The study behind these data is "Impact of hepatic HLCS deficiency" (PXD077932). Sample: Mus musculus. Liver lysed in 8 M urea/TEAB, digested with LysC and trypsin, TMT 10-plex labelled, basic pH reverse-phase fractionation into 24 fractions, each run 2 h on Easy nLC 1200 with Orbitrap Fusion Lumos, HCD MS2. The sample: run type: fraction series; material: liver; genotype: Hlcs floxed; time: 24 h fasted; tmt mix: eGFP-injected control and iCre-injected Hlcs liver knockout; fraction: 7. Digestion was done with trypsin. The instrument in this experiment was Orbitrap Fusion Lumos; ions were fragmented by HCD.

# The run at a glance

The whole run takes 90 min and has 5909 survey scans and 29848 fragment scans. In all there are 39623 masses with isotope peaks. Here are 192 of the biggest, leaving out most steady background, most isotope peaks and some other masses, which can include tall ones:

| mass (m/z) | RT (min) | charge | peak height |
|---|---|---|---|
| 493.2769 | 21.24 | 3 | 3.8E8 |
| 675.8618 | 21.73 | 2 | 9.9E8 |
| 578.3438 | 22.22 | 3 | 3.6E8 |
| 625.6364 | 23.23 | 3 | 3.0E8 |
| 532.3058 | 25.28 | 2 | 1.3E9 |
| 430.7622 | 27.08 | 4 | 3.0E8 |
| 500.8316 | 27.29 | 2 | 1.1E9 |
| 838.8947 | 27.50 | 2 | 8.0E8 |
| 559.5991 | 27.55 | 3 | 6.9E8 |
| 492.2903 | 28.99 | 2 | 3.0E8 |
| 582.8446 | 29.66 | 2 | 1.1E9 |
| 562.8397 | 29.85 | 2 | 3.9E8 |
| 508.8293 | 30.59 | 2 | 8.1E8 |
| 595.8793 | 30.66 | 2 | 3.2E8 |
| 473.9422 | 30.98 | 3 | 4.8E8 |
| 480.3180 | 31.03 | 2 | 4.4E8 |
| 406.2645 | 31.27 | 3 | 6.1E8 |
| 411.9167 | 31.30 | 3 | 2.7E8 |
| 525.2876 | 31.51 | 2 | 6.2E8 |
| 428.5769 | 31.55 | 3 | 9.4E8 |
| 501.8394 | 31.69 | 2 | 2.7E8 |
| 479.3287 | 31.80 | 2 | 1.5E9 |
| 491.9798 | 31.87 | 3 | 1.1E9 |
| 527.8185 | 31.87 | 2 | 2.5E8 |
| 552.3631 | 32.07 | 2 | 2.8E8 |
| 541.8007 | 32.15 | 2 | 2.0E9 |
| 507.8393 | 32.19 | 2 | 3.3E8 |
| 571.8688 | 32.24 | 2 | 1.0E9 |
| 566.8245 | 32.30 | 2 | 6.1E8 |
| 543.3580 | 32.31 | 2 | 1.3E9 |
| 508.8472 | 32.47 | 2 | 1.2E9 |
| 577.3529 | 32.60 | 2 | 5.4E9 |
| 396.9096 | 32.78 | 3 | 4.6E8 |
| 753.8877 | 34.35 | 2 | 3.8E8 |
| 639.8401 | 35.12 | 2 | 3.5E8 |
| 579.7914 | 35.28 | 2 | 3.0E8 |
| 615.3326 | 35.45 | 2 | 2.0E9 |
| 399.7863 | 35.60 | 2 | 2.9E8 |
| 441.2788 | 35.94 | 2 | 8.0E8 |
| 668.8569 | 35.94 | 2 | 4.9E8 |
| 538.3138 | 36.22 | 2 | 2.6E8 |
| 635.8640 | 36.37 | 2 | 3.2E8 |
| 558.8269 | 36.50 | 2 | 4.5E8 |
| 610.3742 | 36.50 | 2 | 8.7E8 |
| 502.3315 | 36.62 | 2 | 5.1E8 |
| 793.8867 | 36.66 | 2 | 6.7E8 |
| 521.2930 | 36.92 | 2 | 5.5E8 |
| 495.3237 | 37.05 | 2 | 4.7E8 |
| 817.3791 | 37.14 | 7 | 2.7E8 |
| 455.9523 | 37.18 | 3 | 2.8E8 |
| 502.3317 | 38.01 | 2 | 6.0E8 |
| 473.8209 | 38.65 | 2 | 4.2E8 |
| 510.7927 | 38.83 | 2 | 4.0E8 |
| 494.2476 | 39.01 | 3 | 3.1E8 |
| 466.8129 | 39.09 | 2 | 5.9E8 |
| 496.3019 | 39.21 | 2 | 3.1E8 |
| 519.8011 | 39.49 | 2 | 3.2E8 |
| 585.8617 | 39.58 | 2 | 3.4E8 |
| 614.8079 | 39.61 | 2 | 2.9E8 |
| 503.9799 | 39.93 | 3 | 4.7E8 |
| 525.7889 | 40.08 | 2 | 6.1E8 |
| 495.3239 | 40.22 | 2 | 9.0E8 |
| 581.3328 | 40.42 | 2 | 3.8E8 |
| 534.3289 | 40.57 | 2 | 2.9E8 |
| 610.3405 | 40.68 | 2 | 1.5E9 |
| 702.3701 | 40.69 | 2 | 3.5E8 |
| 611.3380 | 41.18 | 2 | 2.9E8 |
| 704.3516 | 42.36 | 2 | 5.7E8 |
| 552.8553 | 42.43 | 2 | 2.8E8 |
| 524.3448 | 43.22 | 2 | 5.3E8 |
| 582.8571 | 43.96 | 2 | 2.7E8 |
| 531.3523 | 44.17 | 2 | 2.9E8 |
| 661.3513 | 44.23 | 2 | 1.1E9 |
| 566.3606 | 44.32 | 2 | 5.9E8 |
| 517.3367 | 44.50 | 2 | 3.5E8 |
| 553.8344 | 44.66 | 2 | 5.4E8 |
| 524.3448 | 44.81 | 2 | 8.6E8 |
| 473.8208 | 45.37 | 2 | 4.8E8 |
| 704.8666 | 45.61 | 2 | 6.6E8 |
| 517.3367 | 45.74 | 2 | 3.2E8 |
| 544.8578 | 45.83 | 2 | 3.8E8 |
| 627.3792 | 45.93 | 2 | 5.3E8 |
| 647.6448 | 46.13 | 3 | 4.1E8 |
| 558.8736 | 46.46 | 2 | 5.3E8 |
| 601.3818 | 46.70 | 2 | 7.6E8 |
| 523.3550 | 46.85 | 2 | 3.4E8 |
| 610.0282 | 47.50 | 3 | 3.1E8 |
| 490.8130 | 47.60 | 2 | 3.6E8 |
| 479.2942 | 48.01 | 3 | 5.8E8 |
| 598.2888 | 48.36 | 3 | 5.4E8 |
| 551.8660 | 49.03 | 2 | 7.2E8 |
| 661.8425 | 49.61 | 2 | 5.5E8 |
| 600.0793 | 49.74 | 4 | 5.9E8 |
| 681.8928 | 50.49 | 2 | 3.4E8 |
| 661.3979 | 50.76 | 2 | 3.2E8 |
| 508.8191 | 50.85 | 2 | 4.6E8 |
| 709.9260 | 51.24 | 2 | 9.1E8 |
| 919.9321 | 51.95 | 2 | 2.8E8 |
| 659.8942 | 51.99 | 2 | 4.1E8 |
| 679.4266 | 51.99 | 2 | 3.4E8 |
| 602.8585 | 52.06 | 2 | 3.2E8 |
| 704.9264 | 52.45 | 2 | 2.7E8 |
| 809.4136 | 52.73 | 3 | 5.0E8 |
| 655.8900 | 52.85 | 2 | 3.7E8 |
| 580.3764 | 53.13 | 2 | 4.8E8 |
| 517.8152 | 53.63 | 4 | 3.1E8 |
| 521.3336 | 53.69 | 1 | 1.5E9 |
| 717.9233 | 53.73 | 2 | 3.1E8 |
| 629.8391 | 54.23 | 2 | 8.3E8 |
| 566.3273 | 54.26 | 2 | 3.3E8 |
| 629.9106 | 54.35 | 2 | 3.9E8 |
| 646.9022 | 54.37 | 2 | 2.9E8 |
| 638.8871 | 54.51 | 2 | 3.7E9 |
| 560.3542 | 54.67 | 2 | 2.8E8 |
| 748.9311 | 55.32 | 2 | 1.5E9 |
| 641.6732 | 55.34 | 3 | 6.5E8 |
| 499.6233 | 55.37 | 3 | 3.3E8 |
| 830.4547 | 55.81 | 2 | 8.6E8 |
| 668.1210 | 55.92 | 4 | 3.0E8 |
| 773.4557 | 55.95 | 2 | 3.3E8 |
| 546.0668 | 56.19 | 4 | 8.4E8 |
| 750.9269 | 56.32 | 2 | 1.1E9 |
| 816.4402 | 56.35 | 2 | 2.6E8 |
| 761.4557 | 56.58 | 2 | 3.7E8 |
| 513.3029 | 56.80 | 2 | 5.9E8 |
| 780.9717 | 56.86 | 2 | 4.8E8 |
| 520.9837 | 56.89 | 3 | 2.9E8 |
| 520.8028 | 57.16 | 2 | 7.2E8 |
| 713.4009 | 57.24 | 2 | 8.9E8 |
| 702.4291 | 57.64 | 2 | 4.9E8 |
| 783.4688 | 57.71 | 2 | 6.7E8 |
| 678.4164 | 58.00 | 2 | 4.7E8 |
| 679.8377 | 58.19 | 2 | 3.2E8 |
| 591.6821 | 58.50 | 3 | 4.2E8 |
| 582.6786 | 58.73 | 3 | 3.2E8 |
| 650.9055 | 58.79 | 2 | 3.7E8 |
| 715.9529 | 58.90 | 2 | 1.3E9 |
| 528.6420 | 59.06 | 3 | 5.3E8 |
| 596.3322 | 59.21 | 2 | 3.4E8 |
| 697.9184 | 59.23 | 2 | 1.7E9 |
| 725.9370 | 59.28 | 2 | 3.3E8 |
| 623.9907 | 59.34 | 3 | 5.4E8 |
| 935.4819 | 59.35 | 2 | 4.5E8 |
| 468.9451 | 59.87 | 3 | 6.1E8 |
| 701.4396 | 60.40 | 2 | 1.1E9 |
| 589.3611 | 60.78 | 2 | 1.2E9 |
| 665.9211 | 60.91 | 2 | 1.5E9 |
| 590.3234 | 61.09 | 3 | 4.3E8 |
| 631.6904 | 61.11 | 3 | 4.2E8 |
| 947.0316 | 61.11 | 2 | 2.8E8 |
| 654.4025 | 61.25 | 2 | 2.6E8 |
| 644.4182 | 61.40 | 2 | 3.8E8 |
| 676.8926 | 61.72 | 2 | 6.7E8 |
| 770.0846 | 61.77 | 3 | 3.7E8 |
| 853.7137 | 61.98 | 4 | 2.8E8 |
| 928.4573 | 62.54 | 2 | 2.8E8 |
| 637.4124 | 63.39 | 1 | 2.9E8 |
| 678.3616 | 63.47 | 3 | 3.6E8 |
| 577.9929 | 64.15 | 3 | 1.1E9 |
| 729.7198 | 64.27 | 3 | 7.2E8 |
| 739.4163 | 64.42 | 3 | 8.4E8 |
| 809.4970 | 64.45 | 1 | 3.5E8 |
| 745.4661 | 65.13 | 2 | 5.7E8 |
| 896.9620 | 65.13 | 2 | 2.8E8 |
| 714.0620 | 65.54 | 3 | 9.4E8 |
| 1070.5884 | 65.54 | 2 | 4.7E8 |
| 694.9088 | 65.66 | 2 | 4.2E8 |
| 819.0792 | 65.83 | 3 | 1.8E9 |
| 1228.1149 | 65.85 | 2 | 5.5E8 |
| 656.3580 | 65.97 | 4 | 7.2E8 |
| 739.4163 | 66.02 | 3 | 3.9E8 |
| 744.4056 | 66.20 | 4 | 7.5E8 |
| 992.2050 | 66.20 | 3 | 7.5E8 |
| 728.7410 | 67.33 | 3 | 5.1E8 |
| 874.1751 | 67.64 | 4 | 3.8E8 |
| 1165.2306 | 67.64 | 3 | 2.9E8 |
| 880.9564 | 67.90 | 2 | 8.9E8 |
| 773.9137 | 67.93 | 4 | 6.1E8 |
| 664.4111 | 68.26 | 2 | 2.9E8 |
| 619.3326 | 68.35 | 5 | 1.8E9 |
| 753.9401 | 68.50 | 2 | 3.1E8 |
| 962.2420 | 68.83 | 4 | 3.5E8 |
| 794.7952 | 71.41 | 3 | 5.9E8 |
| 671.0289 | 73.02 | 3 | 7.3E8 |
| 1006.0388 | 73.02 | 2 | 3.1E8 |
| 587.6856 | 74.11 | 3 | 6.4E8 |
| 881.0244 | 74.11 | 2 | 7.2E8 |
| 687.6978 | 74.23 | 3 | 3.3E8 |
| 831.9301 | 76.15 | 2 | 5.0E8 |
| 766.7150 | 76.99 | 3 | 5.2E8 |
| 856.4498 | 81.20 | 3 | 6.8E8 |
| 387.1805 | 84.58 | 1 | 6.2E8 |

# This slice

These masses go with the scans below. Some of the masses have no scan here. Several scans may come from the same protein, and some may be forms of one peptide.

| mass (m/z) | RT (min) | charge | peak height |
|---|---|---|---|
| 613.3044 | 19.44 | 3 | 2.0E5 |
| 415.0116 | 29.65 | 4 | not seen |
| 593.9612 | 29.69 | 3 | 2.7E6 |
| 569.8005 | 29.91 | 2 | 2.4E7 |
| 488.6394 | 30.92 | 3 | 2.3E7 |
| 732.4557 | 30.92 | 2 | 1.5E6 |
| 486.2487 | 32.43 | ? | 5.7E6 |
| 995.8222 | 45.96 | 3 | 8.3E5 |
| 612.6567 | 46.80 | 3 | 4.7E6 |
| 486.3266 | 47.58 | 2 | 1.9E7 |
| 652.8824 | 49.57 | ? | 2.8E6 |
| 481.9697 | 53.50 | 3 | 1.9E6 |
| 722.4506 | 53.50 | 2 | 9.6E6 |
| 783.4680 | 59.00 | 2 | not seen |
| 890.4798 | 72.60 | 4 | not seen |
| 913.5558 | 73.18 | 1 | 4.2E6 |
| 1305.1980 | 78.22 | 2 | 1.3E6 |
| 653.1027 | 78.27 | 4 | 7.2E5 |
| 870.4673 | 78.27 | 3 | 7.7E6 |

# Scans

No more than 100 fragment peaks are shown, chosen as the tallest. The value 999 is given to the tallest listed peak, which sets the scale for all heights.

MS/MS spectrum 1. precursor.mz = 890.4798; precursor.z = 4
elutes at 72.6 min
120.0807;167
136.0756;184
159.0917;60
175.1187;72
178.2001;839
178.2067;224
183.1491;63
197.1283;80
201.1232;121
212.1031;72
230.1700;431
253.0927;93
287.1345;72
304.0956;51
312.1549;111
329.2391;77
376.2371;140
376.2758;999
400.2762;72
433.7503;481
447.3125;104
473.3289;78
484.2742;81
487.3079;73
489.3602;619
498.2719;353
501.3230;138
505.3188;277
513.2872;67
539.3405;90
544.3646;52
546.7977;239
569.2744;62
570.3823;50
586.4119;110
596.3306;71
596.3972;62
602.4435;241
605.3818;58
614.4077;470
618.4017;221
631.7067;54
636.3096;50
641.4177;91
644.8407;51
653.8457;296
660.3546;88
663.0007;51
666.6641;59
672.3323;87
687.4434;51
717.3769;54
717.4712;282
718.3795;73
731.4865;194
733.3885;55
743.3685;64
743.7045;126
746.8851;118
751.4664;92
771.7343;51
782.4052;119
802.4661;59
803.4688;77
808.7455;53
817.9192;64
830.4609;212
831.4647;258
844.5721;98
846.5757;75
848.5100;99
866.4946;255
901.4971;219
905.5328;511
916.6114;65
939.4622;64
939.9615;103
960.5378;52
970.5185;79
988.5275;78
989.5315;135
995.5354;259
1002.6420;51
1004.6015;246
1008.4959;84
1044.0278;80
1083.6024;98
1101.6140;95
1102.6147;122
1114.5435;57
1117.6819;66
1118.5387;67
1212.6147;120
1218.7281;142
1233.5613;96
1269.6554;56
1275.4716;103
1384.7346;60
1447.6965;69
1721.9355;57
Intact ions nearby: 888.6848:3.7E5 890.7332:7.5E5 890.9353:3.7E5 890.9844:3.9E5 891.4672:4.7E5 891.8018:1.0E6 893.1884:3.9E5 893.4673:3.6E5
Best candidate: (tmt)-GITLHDEPVDWAAAGDHVNLTLVGMDIIK(tmt)
Conf.: 99%
Labelled peaks: 376.2758 = y1+ | 489.3602 = y2+ | 602.4435 = y3+ | 717.4712 = y4+ | 848.5100 = y5+ | 905.5328 = y6+ | 1004.6015 = y7+ | 1117.6819 = y8+ | 1218.7281 = y9+ | 400.2762 = b2+ | 501.3230 = b3+ | 614.4077 = b4+ | 751.4664 = b5+ | 376.2371 = b5++ | 866.4946 = b6+ | 433.7503 = b6++ | 995.5354 = b7+ | 498.2719 = b7++ | 546.7977 = b8++ | 596.3306 = b9++ | 653.8457 = b10++ | 746.8851 = b11++ | 782.4052 = b12++ | 817.9192 = b13++ | 939.4622 = b16++ | 672.3323 = b17+++ | 1114.5435 = b19++ | 743.3685 = b19+++ | 596.3972 = b4-H2O+ | 644.8407 = b10-H2O++ | 1212.6147 = b21-H2O++ | 1269.6554 = b22-NH3++ | 473.3289 = a3+ | 586.4119 = a4+ | 197.1283 = internal PV | 253.0927 = internal HD | 304.0956 = internal GMD | 312.1549 = internal PVD | 569.2744 = internal PVDWA | 159.0917 = immonium W | 230.1700 = tag ion | 743.7045 = b19+++ isotope | 939.9615 = b16++ isotope

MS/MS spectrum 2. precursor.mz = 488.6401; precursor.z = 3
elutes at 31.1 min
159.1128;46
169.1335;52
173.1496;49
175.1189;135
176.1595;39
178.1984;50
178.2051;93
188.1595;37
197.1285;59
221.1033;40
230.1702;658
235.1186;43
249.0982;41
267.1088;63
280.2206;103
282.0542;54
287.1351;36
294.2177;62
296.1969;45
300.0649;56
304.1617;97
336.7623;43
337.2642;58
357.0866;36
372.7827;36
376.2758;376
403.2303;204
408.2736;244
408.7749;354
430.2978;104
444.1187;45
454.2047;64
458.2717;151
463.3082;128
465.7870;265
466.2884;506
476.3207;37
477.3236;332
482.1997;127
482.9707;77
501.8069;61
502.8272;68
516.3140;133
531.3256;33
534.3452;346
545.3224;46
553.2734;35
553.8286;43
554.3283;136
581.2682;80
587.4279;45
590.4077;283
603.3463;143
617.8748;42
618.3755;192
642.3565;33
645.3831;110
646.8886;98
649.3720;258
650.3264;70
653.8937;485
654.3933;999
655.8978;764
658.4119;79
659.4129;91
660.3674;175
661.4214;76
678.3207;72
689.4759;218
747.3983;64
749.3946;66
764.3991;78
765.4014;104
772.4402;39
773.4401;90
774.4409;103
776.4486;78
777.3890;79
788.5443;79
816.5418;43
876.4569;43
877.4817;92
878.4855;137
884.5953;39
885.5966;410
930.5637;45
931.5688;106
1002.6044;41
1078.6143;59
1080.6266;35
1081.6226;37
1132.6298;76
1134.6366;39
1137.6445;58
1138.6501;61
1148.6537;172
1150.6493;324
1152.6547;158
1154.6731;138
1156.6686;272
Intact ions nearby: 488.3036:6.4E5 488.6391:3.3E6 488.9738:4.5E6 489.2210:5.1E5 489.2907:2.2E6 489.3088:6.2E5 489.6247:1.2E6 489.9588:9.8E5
Best candidate: (tmt)-K(tmt)LDDASK(tmt)
Conf.: 99%
Labelled peaks: 376.2758 = y1+ | 463.3082 = y2+ | 534.3452 = y3+ | 649.3720 = y4+ | 764.3991 = y5+ | 877.4817 = y6+ | 587.4279 = b1+ | 294.2177 = b1++ | 408.2736 = b3++ | 930.5637 = b4+ | 465.7870 = b4++ | 230.1702 = tag ion

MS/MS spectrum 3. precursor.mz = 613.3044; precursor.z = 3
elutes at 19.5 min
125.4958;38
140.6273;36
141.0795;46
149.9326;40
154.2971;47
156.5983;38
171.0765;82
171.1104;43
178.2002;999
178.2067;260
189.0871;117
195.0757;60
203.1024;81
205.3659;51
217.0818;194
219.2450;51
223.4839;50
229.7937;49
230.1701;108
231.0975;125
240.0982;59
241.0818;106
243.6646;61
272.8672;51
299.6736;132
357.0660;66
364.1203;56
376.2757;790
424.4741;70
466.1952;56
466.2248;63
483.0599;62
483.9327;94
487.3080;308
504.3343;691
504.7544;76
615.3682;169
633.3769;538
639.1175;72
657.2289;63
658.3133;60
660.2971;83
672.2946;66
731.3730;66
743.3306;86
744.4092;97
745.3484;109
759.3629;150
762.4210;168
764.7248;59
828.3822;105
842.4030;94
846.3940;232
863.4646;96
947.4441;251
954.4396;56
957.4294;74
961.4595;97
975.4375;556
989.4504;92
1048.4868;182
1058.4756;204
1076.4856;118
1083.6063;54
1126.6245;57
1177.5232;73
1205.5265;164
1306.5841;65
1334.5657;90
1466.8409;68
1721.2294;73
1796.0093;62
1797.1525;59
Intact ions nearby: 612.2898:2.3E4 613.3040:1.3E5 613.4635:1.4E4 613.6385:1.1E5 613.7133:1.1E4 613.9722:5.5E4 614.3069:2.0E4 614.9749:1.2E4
Best candidate: TDVARDSTETEEQK(tmt)
Conf.: 99%
Labelled peaks: 376.2757 = y1+ | 504.3343 = y2+ | 633.3769 = y3+ | 762.4210 = y4+ | 863.4646 = y5+ | 217.0818 = b2+ | 658.3133 = b6+ | 745.3484 = b7+ | 846.3940 = b8+ | 975.4375 = b9+ | 1076.4856 = b10+ | 1205.5265 = b11+ | 1334.5657 = b12+ | 487.3080 = y2-NH3+ | 615.3682 = y3-H2O+ | 744.4092 = y4-H2O+ | 828.3822 = b8-H2O+ | 957.4294 = b9-H2O+ | 1058.4756 = b10-H2O+ | 189.0871 = a2+ | 947.4441 = a9+ | 1048.4868 = a10+ | 1306.5841 = a12+ | 203.1024 = internal TE-CO | 231.0975 = internal TE | 230.1701 = tag ion

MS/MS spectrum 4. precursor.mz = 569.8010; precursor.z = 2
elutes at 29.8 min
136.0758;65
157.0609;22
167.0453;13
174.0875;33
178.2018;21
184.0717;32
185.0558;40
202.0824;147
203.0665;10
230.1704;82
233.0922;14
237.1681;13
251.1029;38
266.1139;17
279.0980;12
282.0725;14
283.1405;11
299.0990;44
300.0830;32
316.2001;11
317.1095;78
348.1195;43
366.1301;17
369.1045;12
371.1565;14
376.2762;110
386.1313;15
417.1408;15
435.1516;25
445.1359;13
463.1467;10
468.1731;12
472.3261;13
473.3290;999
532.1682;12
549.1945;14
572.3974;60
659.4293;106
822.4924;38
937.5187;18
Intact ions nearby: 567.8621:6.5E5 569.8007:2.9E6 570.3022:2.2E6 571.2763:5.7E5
Best candidate: NSDYSVPK(tmt)
Conf.: 99%
Labelled peaks: 376.2762 = y1+ | 473.3290 = y2+ | 572.3974 = y3+ | 659.4293 = y4+ | 822.4924 = y5+ | 937.5187 = y6+ | 202.0824 = b2+ | 317.1095 = b3+ | 184.0717 = b2-H2O+ | 185.0558 = b2-NH3+ | 299.0990 = b3-H2O+ | 300.0830 = b3-NH3+ | 463.1467 = b4-NH3+ | 549.1945 = b5-H2O+ | 174.0875 = a2+ | 203.0665 = internal SD | 233.0922 = internal YS-H2O | 251.1029 = internal YS | 279.0980 = internal DY | 348.1195 = internal SDY-H2O | 366.1301 = internal SDY | 136.0758 = immonium Y | 230.1704 = tag ion

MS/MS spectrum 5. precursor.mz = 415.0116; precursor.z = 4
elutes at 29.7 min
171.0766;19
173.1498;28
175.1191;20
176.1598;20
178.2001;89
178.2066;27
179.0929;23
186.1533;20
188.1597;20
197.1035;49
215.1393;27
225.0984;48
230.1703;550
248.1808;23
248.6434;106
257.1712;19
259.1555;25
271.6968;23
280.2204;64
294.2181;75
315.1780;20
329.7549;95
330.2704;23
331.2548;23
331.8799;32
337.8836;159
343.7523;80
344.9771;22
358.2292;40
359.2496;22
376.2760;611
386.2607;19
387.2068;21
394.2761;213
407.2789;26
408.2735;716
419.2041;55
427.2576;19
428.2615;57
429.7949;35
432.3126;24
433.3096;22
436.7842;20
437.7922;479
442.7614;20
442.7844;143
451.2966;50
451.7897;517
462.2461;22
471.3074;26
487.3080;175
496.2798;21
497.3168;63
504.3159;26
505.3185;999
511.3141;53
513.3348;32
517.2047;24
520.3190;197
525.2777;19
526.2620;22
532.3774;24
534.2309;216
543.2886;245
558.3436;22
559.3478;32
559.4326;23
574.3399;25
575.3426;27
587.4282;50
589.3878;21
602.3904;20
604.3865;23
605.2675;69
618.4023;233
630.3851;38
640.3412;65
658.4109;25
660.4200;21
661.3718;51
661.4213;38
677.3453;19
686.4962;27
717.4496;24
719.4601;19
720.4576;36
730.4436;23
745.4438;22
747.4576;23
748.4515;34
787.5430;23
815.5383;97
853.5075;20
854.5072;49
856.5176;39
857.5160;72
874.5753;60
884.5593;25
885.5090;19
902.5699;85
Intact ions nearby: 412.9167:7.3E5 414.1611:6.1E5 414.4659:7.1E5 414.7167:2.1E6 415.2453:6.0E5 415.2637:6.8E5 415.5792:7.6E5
Best candidate: (tmt)-K(tmt)VESHIEK(tmt)
Conf.: 99%
Labelled peaks: 376.2760 = y1+ | 505.3185 = y2+ | 618.4023 = y3+ | 587.4282 = b1+ | 294.2181 = b1++ | 686.4962 = b2+ | 343.7523 = b2++ | 815.5383 = b3+ | 408.2735 = b3++ | 902.5699 = b4+ | 451.7897 = b4++ | 520.3190 = b5++ | 359.2496 = y1-NH3+ | 487.3080 = y2-H2O+ | 884.5593 = b4-H2O+ | 442.7844 = b4-H2O++ | 511.3141 = b5-H2O++ | 559.4326 = a1+ | 787.5430 = a3+ | 874.5753 = a4+ | 197.1035 = internal SH-CO | 225.0984 = internal SH | 230.1703 = tag ion

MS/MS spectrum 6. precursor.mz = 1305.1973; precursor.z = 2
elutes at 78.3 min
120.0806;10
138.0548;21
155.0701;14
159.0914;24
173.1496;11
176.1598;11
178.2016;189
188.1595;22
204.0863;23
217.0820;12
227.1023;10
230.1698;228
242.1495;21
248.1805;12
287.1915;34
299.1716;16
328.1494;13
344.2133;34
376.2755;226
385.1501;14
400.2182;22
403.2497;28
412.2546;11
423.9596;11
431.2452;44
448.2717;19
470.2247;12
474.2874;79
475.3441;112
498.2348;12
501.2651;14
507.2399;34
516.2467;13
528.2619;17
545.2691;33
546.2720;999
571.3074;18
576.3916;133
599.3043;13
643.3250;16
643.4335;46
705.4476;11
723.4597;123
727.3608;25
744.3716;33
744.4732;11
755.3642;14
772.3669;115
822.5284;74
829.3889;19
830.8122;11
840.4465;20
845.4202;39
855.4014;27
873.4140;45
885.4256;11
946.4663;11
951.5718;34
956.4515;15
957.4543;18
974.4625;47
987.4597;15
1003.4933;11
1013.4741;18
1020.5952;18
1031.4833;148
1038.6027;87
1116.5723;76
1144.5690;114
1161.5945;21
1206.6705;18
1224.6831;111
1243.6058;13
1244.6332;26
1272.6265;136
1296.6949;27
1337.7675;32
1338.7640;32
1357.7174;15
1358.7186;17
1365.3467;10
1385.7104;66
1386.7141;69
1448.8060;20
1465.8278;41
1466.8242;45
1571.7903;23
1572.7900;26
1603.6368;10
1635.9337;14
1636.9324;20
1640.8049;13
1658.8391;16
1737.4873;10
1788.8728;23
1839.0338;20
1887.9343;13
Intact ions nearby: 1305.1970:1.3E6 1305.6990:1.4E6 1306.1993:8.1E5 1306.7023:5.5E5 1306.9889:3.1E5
Best candidate: (tmt)-GGSDPETTGIQIWSEVFTVK(tmt)
Conf.: 99%
Labelled peaks: 376.2755 = y1+ | 475.3441 = y2+ | 576.3916 = y3+ | 723.4597 = y4+ | 822.5284 = y5+ | 951.5718 = y6+ | 1038.6027 = y7+ | 1224.6831 = y8+ | 1337.7675 = y9+ | 1465.8278 = y10+ | 1635.9337 = y12+ | 287.1915 = b1+ | 344.2133 = b2+ | 431.2452 = b3+ | 546.2720 = b4+ | 643.3250 = b5+ | 772.3669 = b6+ | 873.4140 = b7+ | 974.4625 = b8+ | 1031.4833 = b9+ | 1144.5690 = b10+ | 1272.6265 = b11+ | 1385.7104 = b12+ | 1571.7903 = b13+ | 705.4476 = y4-H2O+ | 1020.5952 = y7-H2O+ | 1206.6705 = y8-H2O+ | 1448.8060 = y10-NH3+ | 528.2619 = b4-H2O+ | 855.4014 = b7-H2O+ | 956.4515 = b8-H2O+ | 1013.4741 = b9-H2O+ | 1640.8049 = b14-H2O+ | 403.2497 = a3+ | 744.3716 = a6+ | 845.4202 = a7+ | 946.4663 = a8+ | 1003.4933 = a9+ | 1116.5723 = a10+ | 1244.6332 = a11+ | 1357.7174 = a12+ | 1296.6949 = precursor-NH3++ | 217.0820 = internal SE | 227.1023 = internal PE | 242.1495 = internal IQ | 299.1716 = internal GIQ | 328.1494 = internal PET | 400.2182 = internal TGIQ | 412.2546 = internal GIQI | 516.2467 = internal IWSE | 599.3043 = internal PETTGI | 120.0806 = immonium F | 159.0914 = immonium W | 230.1698 = tag ion | 1338.7640 = y9+ isotope | 1358.7186 = a12+ isotope | 1386.7141 = b12+ isotope | 1466.8242 = y10+ isotope | 1572.7900 = b13+ isotope | 1636.9324 = y12+ isotope

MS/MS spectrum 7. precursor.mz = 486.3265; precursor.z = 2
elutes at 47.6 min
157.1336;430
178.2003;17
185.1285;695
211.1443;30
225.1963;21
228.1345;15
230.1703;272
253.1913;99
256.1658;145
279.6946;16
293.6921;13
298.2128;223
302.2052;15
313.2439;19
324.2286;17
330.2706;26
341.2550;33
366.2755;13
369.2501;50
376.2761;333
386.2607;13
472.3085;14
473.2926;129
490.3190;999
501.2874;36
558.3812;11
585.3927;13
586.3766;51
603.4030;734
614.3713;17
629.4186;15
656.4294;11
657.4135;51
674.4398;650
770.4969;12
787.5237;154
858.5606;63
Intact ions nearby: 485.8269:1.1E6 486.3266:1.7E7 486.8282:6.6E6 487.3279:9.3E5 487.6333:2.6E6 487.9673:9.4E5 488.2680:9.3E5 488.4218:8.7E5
Best candidate: IALALNK(tmt)
Conf.: 70%
Alternative assignments: LALALNK(tmt) (30%)
Labelled peaks (best match): 376.2761 = y1+ | 490.3190 = y2+ | 603.4030 = y3+ | 674.4398 = y4+ | 787.5237 = y5+ | 858.5606 = y6+ | 185.1285 = b2+ | 298.2128 = b3+ | 369.2501 = b4+ | 472.3085 = y2-H2O+ | 473.2926 = y2-NH3+ | 585.3927 = y3-H2O+ | 586.3766 = y3-NH3+ | 656.4294 = y4-H2O+ | 657.4135 = y4-NH3+ | 770.4969 = y5-NH3+ | 157.1336 = a2+ | 341.2550 = a4+ | 228.1345 = internal LN | 256.1658 = internal ALA | 230.1703 = tag ion

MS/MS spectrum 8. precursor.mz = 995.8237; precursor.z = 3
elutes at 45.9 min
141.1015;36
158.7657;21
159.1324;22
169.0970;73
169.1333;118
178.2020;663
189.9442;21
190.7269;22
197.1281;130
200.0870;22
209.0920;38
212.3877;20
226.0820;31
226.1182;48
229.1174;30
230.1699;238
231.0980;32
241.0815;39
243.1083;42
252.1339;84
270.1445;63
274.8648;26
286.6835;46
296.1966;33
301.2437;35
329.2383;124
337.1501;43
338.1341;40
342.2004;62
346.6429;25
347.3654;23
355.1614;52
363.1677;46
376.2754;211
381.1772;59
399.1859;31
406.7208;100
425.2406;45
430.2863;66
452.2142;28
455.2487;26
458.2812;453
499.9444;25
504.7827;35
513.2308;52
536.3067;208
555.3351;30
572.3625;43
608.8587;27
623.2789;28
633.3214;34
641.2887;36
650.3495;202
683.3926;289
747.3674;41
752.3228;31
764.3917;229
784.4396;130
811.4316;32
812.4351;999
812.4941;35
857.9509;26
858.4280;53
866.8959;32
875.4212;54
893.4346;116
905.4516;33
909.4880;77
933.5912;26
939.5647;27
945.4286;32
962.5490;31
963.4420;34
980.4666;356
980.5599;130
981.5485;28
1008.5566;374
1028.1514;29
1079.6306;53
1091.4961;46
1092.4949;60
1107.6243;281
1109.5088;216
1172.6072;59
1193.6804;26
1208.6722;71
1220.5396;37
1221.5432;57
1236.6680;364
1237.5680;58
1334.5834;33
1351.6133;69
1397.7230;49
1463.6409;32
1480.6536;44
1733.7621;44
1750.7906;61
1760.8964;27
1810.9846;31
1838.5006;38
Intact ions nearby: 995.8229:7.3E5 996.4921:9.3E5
Best candidate: (tmt)-VEPQEPVVEPATENQESENNC(cam)K(tmt)
Conf.: 99%
Labelled peaks: 376.2754 = y1+ | 536.3067 = y2+ | 650.3495 = y3+ | 764.3917 = y4+ | 893.4346 = y5+ | 980.4666 = y6+ | 1109.5088 = y7+ | 1237.5680 = y8+ | 1351.6133 = y9+ | 1480.6536 = y10+ | 329.2383 = b1+ | 458.2812 = b2+ | 555.3351 = b3+ | 683.3926 = b4+ | 812.4351 = b5+ | 909.4880 = b6+ | 1008.5566 = b7+ | 1107.6243 = b8+ | 1236.6680 = b9+ | 633.3214 = y3-NH3+ | 747.3674 = y4-NH3+ | 875.4212 = y5-H2O+ | 963.4420 = y6-NH3+ | 1091.4961 = y7-H2O+ | 1220.5396 = y8-NH3+ | 1334.5834 = y9-NH3+ | 301.2437 = a1+ | 430.2863 = a2+ | 784.4396 = a5+ | 980.5599 = a7+ | 1079.6306 = a8+ | 1208.6722 = a9+ | 141.1015 = internal PA-CO | 169.0970 = internal PA | 169.1333 = internal PV-CO | 197.1281 = internal PV | 226.1182 = internal PQ | 229.1174 = internal VE | 231.0980 = internal TE | 243.1083 = internal NQ | 252.1339 = internal PAT-H2O | 270.1445 = internal PAT | 296.1966 = internal PVV | 337.1501 = internal EPQ-H2O | 355.1614 = internal EPQ | 399.1859 = internal EPAT | 425.2406 = internal EPVV | 452.2142 = internal PQEP | 513.2308 = internal PATEN | 641.2887 = internal PATENQ | 230.1699 = tag ion | 1092.4949 = y7-H2O+ isotope

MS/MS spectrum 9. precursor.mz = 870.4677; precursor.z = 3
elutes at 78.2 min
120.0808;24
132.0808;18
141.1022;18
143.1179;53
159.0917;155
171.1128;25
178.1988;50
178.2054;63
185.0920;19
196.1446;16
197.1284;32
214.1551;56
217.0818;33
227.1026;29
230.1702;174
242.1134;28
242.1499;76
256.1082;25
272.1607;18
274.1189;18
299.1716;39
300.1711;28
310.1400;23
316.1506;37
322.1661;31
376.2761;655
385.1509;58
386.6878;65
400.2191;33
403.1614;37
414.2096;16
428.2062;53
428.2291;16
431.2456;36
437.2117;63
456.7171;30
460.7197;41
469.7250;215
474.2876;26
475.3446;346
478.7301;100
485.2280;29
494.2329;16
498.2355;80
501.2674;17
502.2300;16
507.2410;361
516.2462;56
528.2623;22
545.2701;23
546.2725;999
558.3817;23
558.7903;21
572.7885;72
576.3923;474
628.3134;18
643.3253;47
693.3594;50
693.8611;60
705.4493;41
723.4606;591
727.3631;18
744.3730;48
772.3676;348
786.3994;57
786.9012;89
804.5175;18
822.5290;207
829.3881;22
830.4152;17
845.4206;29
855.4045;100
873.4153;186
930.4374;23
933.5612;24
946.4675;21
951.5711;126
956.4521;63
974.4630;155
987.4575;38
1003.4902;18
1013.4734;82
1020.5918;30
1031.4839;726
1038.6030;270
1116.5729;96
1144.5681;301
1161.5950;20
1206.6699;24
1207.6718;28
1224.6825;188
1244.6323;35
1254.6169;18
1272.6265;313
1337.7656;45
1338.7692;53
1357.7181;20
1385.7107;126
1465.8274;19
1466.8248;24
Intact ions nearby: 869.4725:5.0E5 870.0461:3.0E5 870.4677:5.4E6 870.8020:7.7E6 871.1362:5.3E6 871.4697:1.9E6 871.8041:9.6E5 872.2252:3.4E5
Same neutral mass as scan 6, in a different charge state and at about the same time. Shared peaks include scan 6's y3+, y4+, y5+, y6+, y7+, y8+, y9+ and y10+.
Best candidate: (tmt)-GGSDPETTGIQIWSEVFTVK(tmt)
Conf.: 99%
Labelled peaks: 376.2761 = y1+ | 475.3446 = y2+ | 576.3923 = y3+ | 723.4606 = y4+ | 822.5290 = y5+ | 951.5711 = y6+ | 1038.6030 = y7+ | 1224.6825 = y8+ | 1337.7656 = y9+ | 1465.8274 = y10+ | 431.2456 = b3+ | 546.2725 = b4+ | 643.3253 = b5+ | 772.3676 = b6+ | 873.4153 = b7+ | 974.4630 = b8+ | 1031.4839 = b9+ | 1144.5681 = b10+ | 1272.6265 = b11+ | 1385.7107 = b12+ | 558.3817 = y3-H2O+ | 705.4493 = y4-H2O+ | 804.5175 = y5-H2O+ | 933.5612 = y6-H2O+ | 1020.5918 = y7-H2O+ | 1206.6699 = y8-H2O+ | 528.2623 = b4-H2O+ | 855.4045 = b7-H2O+ | 956.4521 = b8-H2O+ | 1013.4734 = b9-H2O+ | 1254.6169 = b11-H2O+ | 744.3730 = a6+ | 845.4206 = a7+ | 946.4675 = a8+ | 1003.4902 = a9+ | 1116.5729 = a10+ | 1244.6323 = a11+ | 1357.7181 = a12+ | 143.1179 = internal GI-CO | 171.1128 = internal GI | 214.1551 = internal IQ-CO | 217.0818 = internal SE | 227.1026 = internal PE | 242.1499 = internal IQ | 256.1082 = internal WS-H2O | 272.1607 = internal TGI | 274.1189 = internal WS | 299.1716 = internal GIQ | 300.1711 = internal IW | 316.1506 = internal SEV | 385.1509 = internal WSE-H2O | 400.2191 = internal TGIQ | 403.1614 = internal WSE | 428.2291 = internal QIW | 502.2300 = internal WSEV | 516.2462 = internal IWSE | 120.0808 = immonium F | 159.0917 = immonium W | 230.1702 = tag ion | 1207.6718 = y8-H2O+ isotope | 1338.7692 = y9+ isotope | 1466.8248 = y10+ isotope

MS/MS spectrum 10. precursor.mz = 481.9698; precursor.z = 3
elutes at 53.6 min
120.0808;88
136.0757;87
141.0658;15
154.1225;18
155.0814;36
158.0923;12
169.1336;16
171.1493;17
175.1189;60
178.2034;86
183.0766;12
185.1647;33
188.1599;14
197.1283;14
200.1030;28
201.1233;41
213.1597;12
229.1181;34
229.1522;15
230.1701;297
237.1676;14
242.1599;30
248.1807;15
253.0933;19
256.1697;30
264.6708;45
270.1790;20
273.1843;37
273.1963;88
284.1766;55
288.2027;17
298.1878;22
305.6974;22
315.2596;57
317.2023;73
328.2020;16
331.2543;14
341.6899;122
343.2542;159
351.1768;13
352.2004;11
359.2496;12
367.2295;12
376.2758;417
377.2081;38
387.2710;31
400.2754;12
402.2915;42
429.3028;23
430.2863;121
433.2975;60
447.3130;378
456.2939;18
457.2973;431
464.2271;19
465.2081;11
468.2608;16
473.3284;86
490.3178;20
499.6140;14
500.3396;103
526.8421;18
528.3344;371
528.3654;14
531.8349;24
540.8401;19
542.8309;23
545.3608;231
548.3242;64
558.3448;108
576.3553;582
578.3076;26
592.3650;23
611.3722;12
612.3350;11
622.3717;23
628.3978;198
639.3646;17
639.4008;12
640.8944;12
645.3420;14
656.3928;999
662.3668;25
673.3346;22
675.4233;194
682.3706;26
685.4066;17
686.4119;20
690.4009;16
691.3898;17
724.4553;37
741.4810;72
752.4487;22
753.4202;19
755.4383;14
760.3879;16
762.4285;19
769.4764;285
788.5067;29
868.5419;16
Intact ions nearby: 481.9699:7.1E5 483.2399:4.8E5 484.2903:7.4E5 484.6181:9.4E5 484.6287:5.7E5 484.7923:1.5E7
Best candidate: (tmt)-INAQLVEAK(tmt)
Conf.: 99%
Labelled peaks: 376.2758 = y1+ | 447.3130 = y2+ | 576.3553 = y3+ | 675.4233 = y4+ | 788.5067 = y5+ | 343.2542 = b1+ | 457.2973 = b2+ | 528.3344 = b3+ | 656.3928 = b4+ | 769.4764 = b5+ | 868.5419 = b6+ | 359.2496 = y1-NH3+ | 430.2863 = y2-NH3+ | 558.3448 = y3-H2O+ | 639.3646 = b4-NH3+ | 752.4487 = b5-NH3+ | 315.2596 = a1+ | 429.3028 = a2+ | 500.3396 = a3+ | 628.3978 = a4+ | 741.4810 = a5+ | 185.1647 = internal LV-CO | 200.1030 = internal AQ | 201.1233 = internal VE-CO | 213.1597 = internal LV | 229.1181 = internal VE | 230.1701 = tag ion

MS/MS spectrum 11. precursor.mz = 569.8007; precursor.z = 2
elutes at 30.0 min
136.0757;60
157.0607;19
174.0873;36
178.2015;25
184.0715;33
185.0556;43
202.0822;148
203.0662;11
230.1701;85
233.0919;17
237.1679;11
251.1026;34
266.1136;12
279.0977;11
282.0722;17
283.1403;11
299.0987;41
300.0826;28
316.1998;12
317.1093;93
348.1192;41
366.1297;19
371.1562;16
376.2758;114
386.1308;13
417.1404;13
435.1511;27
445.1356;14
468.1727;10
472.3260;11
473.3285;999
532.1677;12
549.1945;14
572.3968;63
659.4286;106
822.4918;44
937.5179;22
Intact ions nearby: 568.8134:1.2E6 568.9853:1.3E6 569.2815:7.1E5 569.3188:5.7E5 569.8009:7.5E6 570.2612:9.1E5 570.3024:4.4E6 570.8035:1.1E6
The same precursor as scan 4 and at about the same time. Recurring here: scan 4's b2+, b3+, y1+, y2+, y3+, y4+, y5+ and y6+.
Best candidate: NSDYSVPK(tmt)
Conf.: 99%
Labelled peaks: 376.2758 = y1+ | 473.3285 = y2+ | 572.3968 = y3+ | 659.4286 = y4+ | 822.4918 = y5+ | 937.5179 = y6+ | 202.0822 = b2+ | 317.1093 = b3+ | 184.0715 = b2-H2O+ | 185.0556 = b2-NH3+ | 299.0987 = b3-H2O+ | 300.0826 = b3-NH3+ | 549.1945 = b5-H2O+ | 174.0873 = a2+ | 203.0662 = internal SD | 233.0919 = internal YS-H2O | 251.1026 = internal YS | 279.0977 = internal DY | 348.1192 = internal SDY-H2O | 366.1297 = internal SDY | 136.0757 = immonium Y | 230.1701 = tag ion

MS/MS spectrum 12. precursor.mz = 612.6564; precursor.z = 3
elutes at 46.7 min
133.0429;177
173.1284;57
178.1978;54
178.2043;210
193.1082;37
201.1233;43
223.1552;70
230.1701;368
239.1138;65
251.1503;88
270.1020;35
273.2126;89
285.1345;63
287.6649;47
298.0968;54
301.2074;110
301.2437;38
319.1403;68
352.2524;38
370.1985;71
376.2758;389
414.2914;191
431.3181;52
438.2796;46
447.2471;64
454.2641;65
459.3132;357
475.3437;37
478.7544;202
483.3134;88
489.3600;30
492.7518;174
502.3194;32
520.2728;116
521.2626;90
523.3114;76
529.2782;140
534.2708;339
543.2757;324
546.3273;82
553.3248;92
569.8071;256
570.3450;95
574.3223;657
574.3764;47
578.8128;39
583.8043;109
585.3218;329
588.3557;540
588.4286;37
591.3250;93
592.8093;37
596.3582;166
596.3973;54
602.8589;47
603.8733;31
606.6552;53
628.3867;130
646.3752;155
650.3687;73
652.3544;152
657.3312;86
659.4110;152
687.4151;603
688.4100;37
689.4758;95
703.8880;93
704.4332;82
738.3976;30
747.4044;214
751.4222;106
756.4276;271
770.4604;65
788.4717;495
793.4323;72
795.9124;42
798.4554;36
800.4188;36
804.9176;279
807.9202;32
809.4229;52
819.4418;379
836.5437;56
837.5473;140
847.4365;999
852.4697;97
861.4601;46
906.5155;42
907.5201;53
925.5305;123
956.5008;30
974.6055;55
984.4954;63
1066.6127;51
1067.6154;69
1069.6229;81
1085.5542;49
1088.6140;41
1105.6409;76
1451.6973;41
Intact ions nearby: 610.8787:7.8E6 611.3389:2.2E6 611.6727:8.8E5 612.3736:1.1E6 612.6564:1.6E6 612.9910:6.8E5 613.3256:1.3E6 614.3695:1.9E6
Best candidate: (tmt)-ALC(cam)LC(cam)HTVEM(ox)K(tmt)
Conf.: 99%
Labelled peaks: 376.2758 = y1+ | 523.3114 = y2+ | 652.3544 = y3+ | 751.4222 = y4+ | 852.4697 = y5+ | 301.2074 = b1+ | 414.2914 = b2+ | 574.3223 = b3+ | 847.4365 = b5+ | 984.4954 = b6+ | 492.7518 = b6++ | 543.2757 = b7++ | 592.8093 = b8++ | 657.3312 = b9++ | 459.3132 = y2-CH4SO+ | 588.3557 = y3-CH4SO+ | 788.4717 = y5-CH4SO+ | 925.5305 = y6-CH4SO+ | 1085.5542 = y7-CH4SO+ | 534.2708 = b7-H2O++ | 583.8043 = b8-H2O++ | 273.2126 = a1+ | 546.3273 = a3+ | 819.4418 = a5+ | 956.5008 = a6+ | 591.3250 = precursor-CH4SO+++ | 606.6552 = precursor-H2O+++ | 133.0429 = immonium C(cam) | 230.1701 = tag ion

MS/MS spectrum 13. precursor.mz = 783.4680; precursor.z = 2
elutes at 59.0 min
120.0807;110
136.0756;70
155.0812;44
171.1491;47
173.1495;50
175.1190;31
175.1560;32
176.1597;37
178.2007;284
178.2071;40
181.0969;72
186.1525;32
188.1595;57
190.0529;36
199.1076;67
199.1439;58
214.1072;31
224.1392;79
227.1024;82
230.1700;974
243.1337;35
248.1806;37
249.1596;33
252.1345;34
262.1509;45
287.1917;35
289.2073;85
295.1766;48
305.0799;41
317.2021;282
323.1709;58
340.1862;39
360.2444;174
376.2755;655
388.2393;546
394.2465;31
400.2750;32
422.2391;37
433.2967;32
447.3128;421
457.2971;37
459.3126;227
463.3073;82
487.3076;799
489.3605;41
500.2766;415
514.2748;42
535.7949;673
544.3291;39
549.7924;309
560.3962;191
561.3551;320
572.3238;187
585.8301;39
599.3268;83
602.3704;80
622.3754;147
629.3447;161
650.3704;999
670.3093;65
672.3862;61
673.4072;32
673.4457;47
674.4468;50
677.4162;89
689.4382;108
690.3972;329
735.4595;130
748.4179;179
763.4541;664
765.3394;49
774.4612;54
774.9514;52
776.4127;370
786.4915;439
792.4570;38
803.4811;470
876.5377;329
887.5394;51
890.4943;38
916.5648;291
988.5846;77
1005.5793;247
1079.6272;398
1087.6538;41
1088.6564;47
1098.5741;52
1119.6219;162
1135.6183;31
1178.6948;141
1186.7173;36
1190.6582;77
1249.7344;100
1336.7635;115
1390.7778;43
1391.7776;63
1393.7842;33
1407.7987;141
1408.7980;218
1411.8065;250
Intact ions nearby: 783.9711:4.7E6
Best candidate: (tmt)-SAVYIIENAK(tmt)
Conf.: 99%
Labelled peaks: 376.2755 = y1+ | 447.3128 = y2+ | 561.3551 = y3+ | 690.3972 = y4+ | 803.4811 = y5+ | 916.5648 = y6+ | 1079.6272 = y7+ | 1178.6948 = y8+ | 1249.7344 = y9+ | 317.2021 = b1+ | 388.2393 = b2+ | 487.3076 = b3+ | 650.3704 = b4+ | 763.4541 = b5+ | 876.5377 = b6+ | 1005.5793 = b7+ | 1119.6219 = b8+ | 1190.6582 = b9+ | 544.3291 = y3-NH3+ | 672.3862 = y4-H2O+ | 289.2073 = a1+ | 360.2444 = a2+ | 459.3126 = a3+ | 622.3754 = a4+ | 735.4595 = a5+ | 774.4612 = precursor-H2O++ | 774.9514 = precursor-NH3++ | 243.1337 = internal IE | 136.0756 = immonium Y | 230.1700 = tag ion

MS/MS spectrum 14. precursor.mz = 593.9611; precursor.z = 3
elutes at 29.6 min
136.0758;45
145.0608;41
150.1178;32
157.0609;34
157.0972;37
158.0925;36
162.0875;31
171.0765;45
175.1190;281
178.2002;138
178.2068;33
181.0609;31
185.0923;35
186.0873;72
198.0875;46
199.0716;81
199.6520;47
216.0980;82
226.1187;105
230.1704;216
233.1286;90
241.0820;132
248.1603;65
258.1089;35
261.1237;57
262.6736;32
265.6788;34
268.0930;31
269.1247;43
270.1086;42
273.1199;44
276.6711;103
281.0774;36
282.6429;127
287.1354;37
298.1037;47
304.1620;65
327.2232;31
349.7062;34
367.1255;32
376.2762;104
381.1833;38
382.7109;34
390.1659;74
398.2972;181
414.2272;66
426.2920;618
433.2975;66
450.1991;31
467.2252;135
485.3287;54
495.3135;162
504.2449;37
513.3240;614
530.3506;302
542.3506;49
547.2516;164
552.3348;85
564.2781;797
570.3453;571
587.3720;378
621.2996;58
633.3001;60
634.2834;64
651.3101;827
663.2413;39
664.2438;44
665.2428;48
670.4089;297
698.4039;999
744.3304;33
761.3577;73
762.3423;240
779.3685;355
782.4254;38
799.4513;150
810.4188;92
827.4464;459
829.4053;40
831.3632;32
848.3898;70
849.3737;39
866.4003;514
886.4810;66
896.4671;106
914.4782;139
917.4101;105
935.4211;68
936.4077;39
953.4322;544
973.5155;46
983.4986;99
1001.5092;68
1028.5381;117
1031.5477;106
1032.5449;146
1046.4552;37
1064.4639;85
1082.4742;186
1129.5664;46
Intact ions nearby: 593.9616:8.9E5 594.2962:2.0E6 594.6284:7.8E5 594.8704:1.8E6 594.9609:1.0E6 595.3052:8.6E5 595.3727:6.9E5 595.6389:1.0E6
Best candidate: (tmt)-PVSGQESSQSPYER
Conf.: 99%
Labelled peaks: 175.1190 = y1+ | 304.1620 = y2+ | 467.2252 = y3+ | 564.2781 = y4+ | 282.6429 = y4++ | 651.3101 = y5+ | 779.3685 = y6+ | 866.4003 = y7+ | 953.4322 = y8+ | 1082.4742 = y9+ | 634.2834 = y11++ | 327.2232 = b1+ | 426.2920 = b2+ | 513.3240 = b3+ | 570.3453 = b4+ | 698.4039 = b5+ | 827.4464 = b6+ | 914.4782 = b7+ | 1001.5092 = b8+ | 1129.5664 = b9+ | 158.0925 = y1-NH3+ | 287.1354 = y2-NH3+ | 450.1991 = y3-NH3+ | 547.2516 = y4-NH3+ | 633.3001 = y5-H2O+ | 761.3577 = y6-H2O+ | 762.3423 = y6-NH3+ | 381.1833 = y6-H2O++ | 848.3898 = y7-H2O+ | 849.3737 = y7-NH3+ | 935.4211 = y8-H2O+ | 936.4077 = y8-NH3+ | 1064.4639 = y9-H2O+ | 495.3135 = b3-H2O+ | 552.3348 = b4-H2O+ | 810.4188 = b6-NH3+ | 896.4671 = b7-H2O+ | 983.4986 = b8-H2O+ | 398.2972 = a2+ | 485.3287 = a3+ | 542.3506 = a4+ | 670.4089 = a5+ | 799.4513 = a6+ | 886.4810 = a7+ | 973.5155 = a8+ | 145.0608 = internal SG | 157.0972 = internal SP-CO | 185.0923 = internal SP | 186.0873 = internal GQ | 198.0875 = internal SQ-H2O | 216.0980 = internal SQ | 233.1286 = internal PY-CO | 258.1089 = internal QE | 261.1237 = internal PY | 273.1199 = internal SGQ | 390.1659 = internal PYE | 136.0758 = immonium Y | 230.1704 = tag ion

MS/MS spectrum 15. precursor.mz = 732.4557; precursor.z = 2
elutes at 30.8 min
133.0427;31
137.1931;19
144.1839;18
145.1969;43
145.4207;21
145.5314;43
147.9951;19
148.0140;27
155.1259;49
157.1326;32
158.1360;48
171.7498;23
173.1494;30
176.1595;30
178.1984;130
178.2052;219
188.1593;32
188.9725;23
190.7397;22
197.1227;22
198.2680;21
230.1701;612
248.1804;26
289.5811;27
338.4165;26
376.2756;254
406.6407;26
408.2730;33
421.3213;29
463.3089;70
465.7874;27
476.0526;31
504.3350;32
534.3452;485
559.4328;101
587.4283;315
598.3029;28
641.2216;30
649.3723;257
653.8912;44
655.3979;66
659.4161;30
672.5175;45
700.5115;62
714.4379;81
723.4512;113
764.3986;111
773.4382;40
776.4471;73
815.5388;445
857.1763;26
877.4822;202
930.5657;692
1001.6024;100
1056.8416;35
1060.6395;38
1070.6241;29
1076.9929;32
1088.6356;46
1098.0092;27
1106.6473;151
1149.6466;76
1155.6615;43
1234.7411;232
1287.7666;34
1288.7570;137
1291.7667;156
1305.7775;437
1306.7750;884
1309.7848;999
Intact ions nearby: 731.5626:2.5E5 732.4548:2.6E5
The same neutral mass as scan 2, at another charge and at about the same time. Shared peaks include scan 2's b4+, b4++, y1+, y2+, y3+, y4+, y5+ and y6+.
Best candidate: (tmt)-K(tmt)LDDASK(tmt)
Conf.: 99%
Labelled peaks: 376.2756 = y1+ | 463.3089 = y2+ | 534.3452 = y3+ | 649.3723 = y4+ | 764.3986 = y5+ | 877.4822 = y6+ | 587.4283 = b1+ | 700.5115 = b2+ | 815.5388 = b3+ | 930.5657 = b4+ | 465.7874 = b4++ | 1001.6024 = b5+ | 1088.6356 = b6+ | 1070.6241 = b6-H2O+ | 559.4328 = a1+ | 672.5175 = a2+ | 1060.6395 = a6+ | 723.4512 = precursor-H2O++ | 230.1701 = tag ion

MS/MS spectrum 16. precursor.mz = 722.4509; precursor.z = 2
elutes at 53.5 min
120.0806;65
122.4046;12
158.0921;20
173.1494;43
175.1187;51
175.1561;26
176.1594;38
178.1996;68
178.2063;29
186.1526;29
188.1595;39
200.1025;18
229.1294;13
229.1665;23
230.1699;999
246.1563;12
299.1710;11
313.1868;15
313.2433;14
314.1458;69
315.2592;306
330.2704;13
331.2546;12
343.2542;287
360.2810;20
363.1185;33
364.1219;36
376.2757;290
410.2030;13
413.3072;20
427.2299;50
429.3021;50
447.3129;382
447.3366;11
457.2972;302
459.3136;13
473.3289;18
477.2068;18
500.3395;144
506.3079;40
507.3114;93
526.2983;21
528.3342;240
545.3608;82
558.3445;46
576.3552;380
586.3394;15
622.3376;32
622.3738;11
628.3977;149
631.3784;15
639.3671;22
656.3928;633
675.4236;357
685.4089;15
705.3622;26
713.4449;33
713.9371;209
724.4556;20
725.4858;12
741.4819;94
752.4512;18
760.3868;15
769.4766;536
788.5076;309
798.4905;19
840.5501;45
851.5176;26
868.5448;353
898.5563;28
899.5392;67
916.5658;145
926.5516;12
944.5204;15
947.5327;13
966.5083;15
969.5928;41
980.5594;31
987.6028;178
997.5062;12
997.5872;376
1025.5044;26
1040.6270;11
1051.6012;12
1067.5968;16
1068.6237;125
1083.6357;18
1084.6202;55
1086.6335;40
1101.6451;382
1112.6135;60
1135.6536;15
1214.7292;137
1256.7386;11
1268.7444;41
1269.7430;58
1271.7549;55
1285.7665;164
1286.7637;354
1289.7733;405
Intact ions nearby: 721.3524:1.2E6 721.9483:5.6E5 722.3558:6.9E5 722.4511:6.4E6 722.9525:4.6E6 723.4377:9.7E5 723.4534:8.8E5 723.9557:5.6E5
The same neutral mass as scan 10, in a different charge state and at about the same time. Recurring here: scan 10's b4+, b5+, b6+, y1+, y2+, y3+, y4+ and y5+.
Best candidate: (tmt)-INAQLVEAK(tmt)
Conf.: 99%
Labelled peaks: 376.2757 = y1+ | 447.3129 = y2+ | 576.3552 = y3+ | 675.4236 = y4+ | 788.5076 = y5+ | 916.5658 = y6+ | 987.6028 = y7+ | 1101.6451 = y8+ | 343.2542 = b1+ | 457.2972 = b2+ | 528.3342 = b3+ | 656.3928 = b4+ | 769.4766 = b5+ | 868.5448 = b6+ | 997.5872 = b7+ | 1068.6237 = b8+ | 558.3445 = y3-H2O+ | 898.5563 = y6-H2O+ | 899.5392 = y6-NH3+ | 969.5928 = y7-H2O+ | 1083.6357 = y8-H2O+ | 1084.6202 = y8-NH3+ | 639.3671 = b4-NH3+ | 752.4512 = b5-NH3+ | 851.5176 = b6-NH3+ | 980.5594 = b7-NH3+ | 1051.6012 = b8-NH3+ | 315.2592 = a1+ | 429.3021 = a2+ | 500.3395 = a3+ | 628.3977 = a4+ | 741.4819 = a5+ | 840.5501 = a6+ | 1040.6270 = a8+ | 713.4449 = precursor-H2O++ | 713.9371 = precursor-NH3++ | 200.1025 = internal AQ | 313.1868 = internal AQL | 314.1458 = internal NAQ | 427.2299 = internal NAQL | 230.1699 = tag ion

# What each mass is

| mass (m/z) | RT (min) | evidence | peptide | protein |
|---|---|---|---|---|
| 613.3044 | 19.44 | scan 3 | TDVARDSTETEEQK(tmt) | Prrc2c |
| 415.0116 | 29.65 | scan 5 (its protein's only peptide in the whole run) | (tmt)-K(tmt)VESHIEK(tmt) | Ctsc (rests on one peptide) |
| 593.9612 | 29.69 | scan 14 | (tmt)-PVSGQESSQSPYER | Sec31a |
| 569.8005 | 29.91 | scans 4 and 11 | NSDYSVPK(tmt) | Atp11c |
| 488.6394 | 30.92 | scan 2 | (tmt)-K(tmt)LDDASK(tmt) | Sec31a |
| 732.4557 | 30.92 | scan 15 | (tmt)-K(tmt)LDDASK(tmt) | Sec31a |
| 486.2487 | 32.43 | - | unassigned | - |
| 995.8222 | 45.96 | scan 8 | (tmt)-VEPQEPVVEPATENQESENNC(cam)K(tmt) | Prrc2c |
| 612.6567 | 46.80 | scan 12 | (tmt)-ALC(cam)LC(cam)HTVEM(ox)K(tmt) | Atp11c |
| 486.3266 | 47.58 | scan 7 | IALALNK(tmt) (I or L uncertain) | Sec31a (or a close relative) |
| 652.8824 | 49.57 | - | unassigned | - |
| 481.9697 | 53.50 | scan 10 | (tmt)-INAQLVEAK(tmt) | Atp11c |
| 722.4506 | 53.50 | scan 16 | (tmt)-INAQLVEAK(tmt) | Atp11c |
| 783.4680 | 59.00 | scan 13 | (tmt)-SAVYIIENAK(tmt) | Atp11c |
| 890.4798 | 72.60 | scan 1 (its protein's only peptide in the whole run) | (tmt)-GITLHDEPVDWAAAGDHVNLTLVGMDIIK(tmt) | Hbs1l (rests on one peptide) |
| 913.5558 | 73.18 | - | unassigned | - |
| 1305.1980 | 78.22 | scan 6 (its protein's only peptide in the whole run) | (tmt)-GGSDPETTGIQIWSEVFTVK(tmt) | Atl3 (rests on one peptide) |
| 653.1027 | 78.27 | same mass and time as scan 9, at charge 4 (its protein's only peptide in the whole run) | (tmt)-GGSDPETTGIQIWSEVFTVK(tmt) | Atl3 (rests on one peptide) |
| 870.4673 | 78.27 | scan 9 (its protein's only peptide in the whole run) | (tmt)-GGSDPETTGIQIWSEVFTVK(tmt) | Atl3 (rests on one peptide) |

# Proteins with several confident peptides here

- Scans 2, 7, 14 and 15: 3 peptides of Protein transport protein Sec31A (Sec31a, Q3UPL0). These scans cover residues 503-509, 792-805 and 1152-1158 of its 1230 residues. 1 of the peptides could also come from a close relative.
- Scans 3 and 8: 2 peptides of Protein PRRC2C (Prrc2c, Q3TLH4). These scans cover residues 577-598 and 835-848 of its 2846 residues.
- Scans 4, 10, 11, 12, 13 and 16: 4 peptides of Phospholipid-transporting ATPase 11C (Atp11c, Q9QZW0). These scans cover residues 123-132, 465-475, 611-619 and 844-851 of its 1129 residues.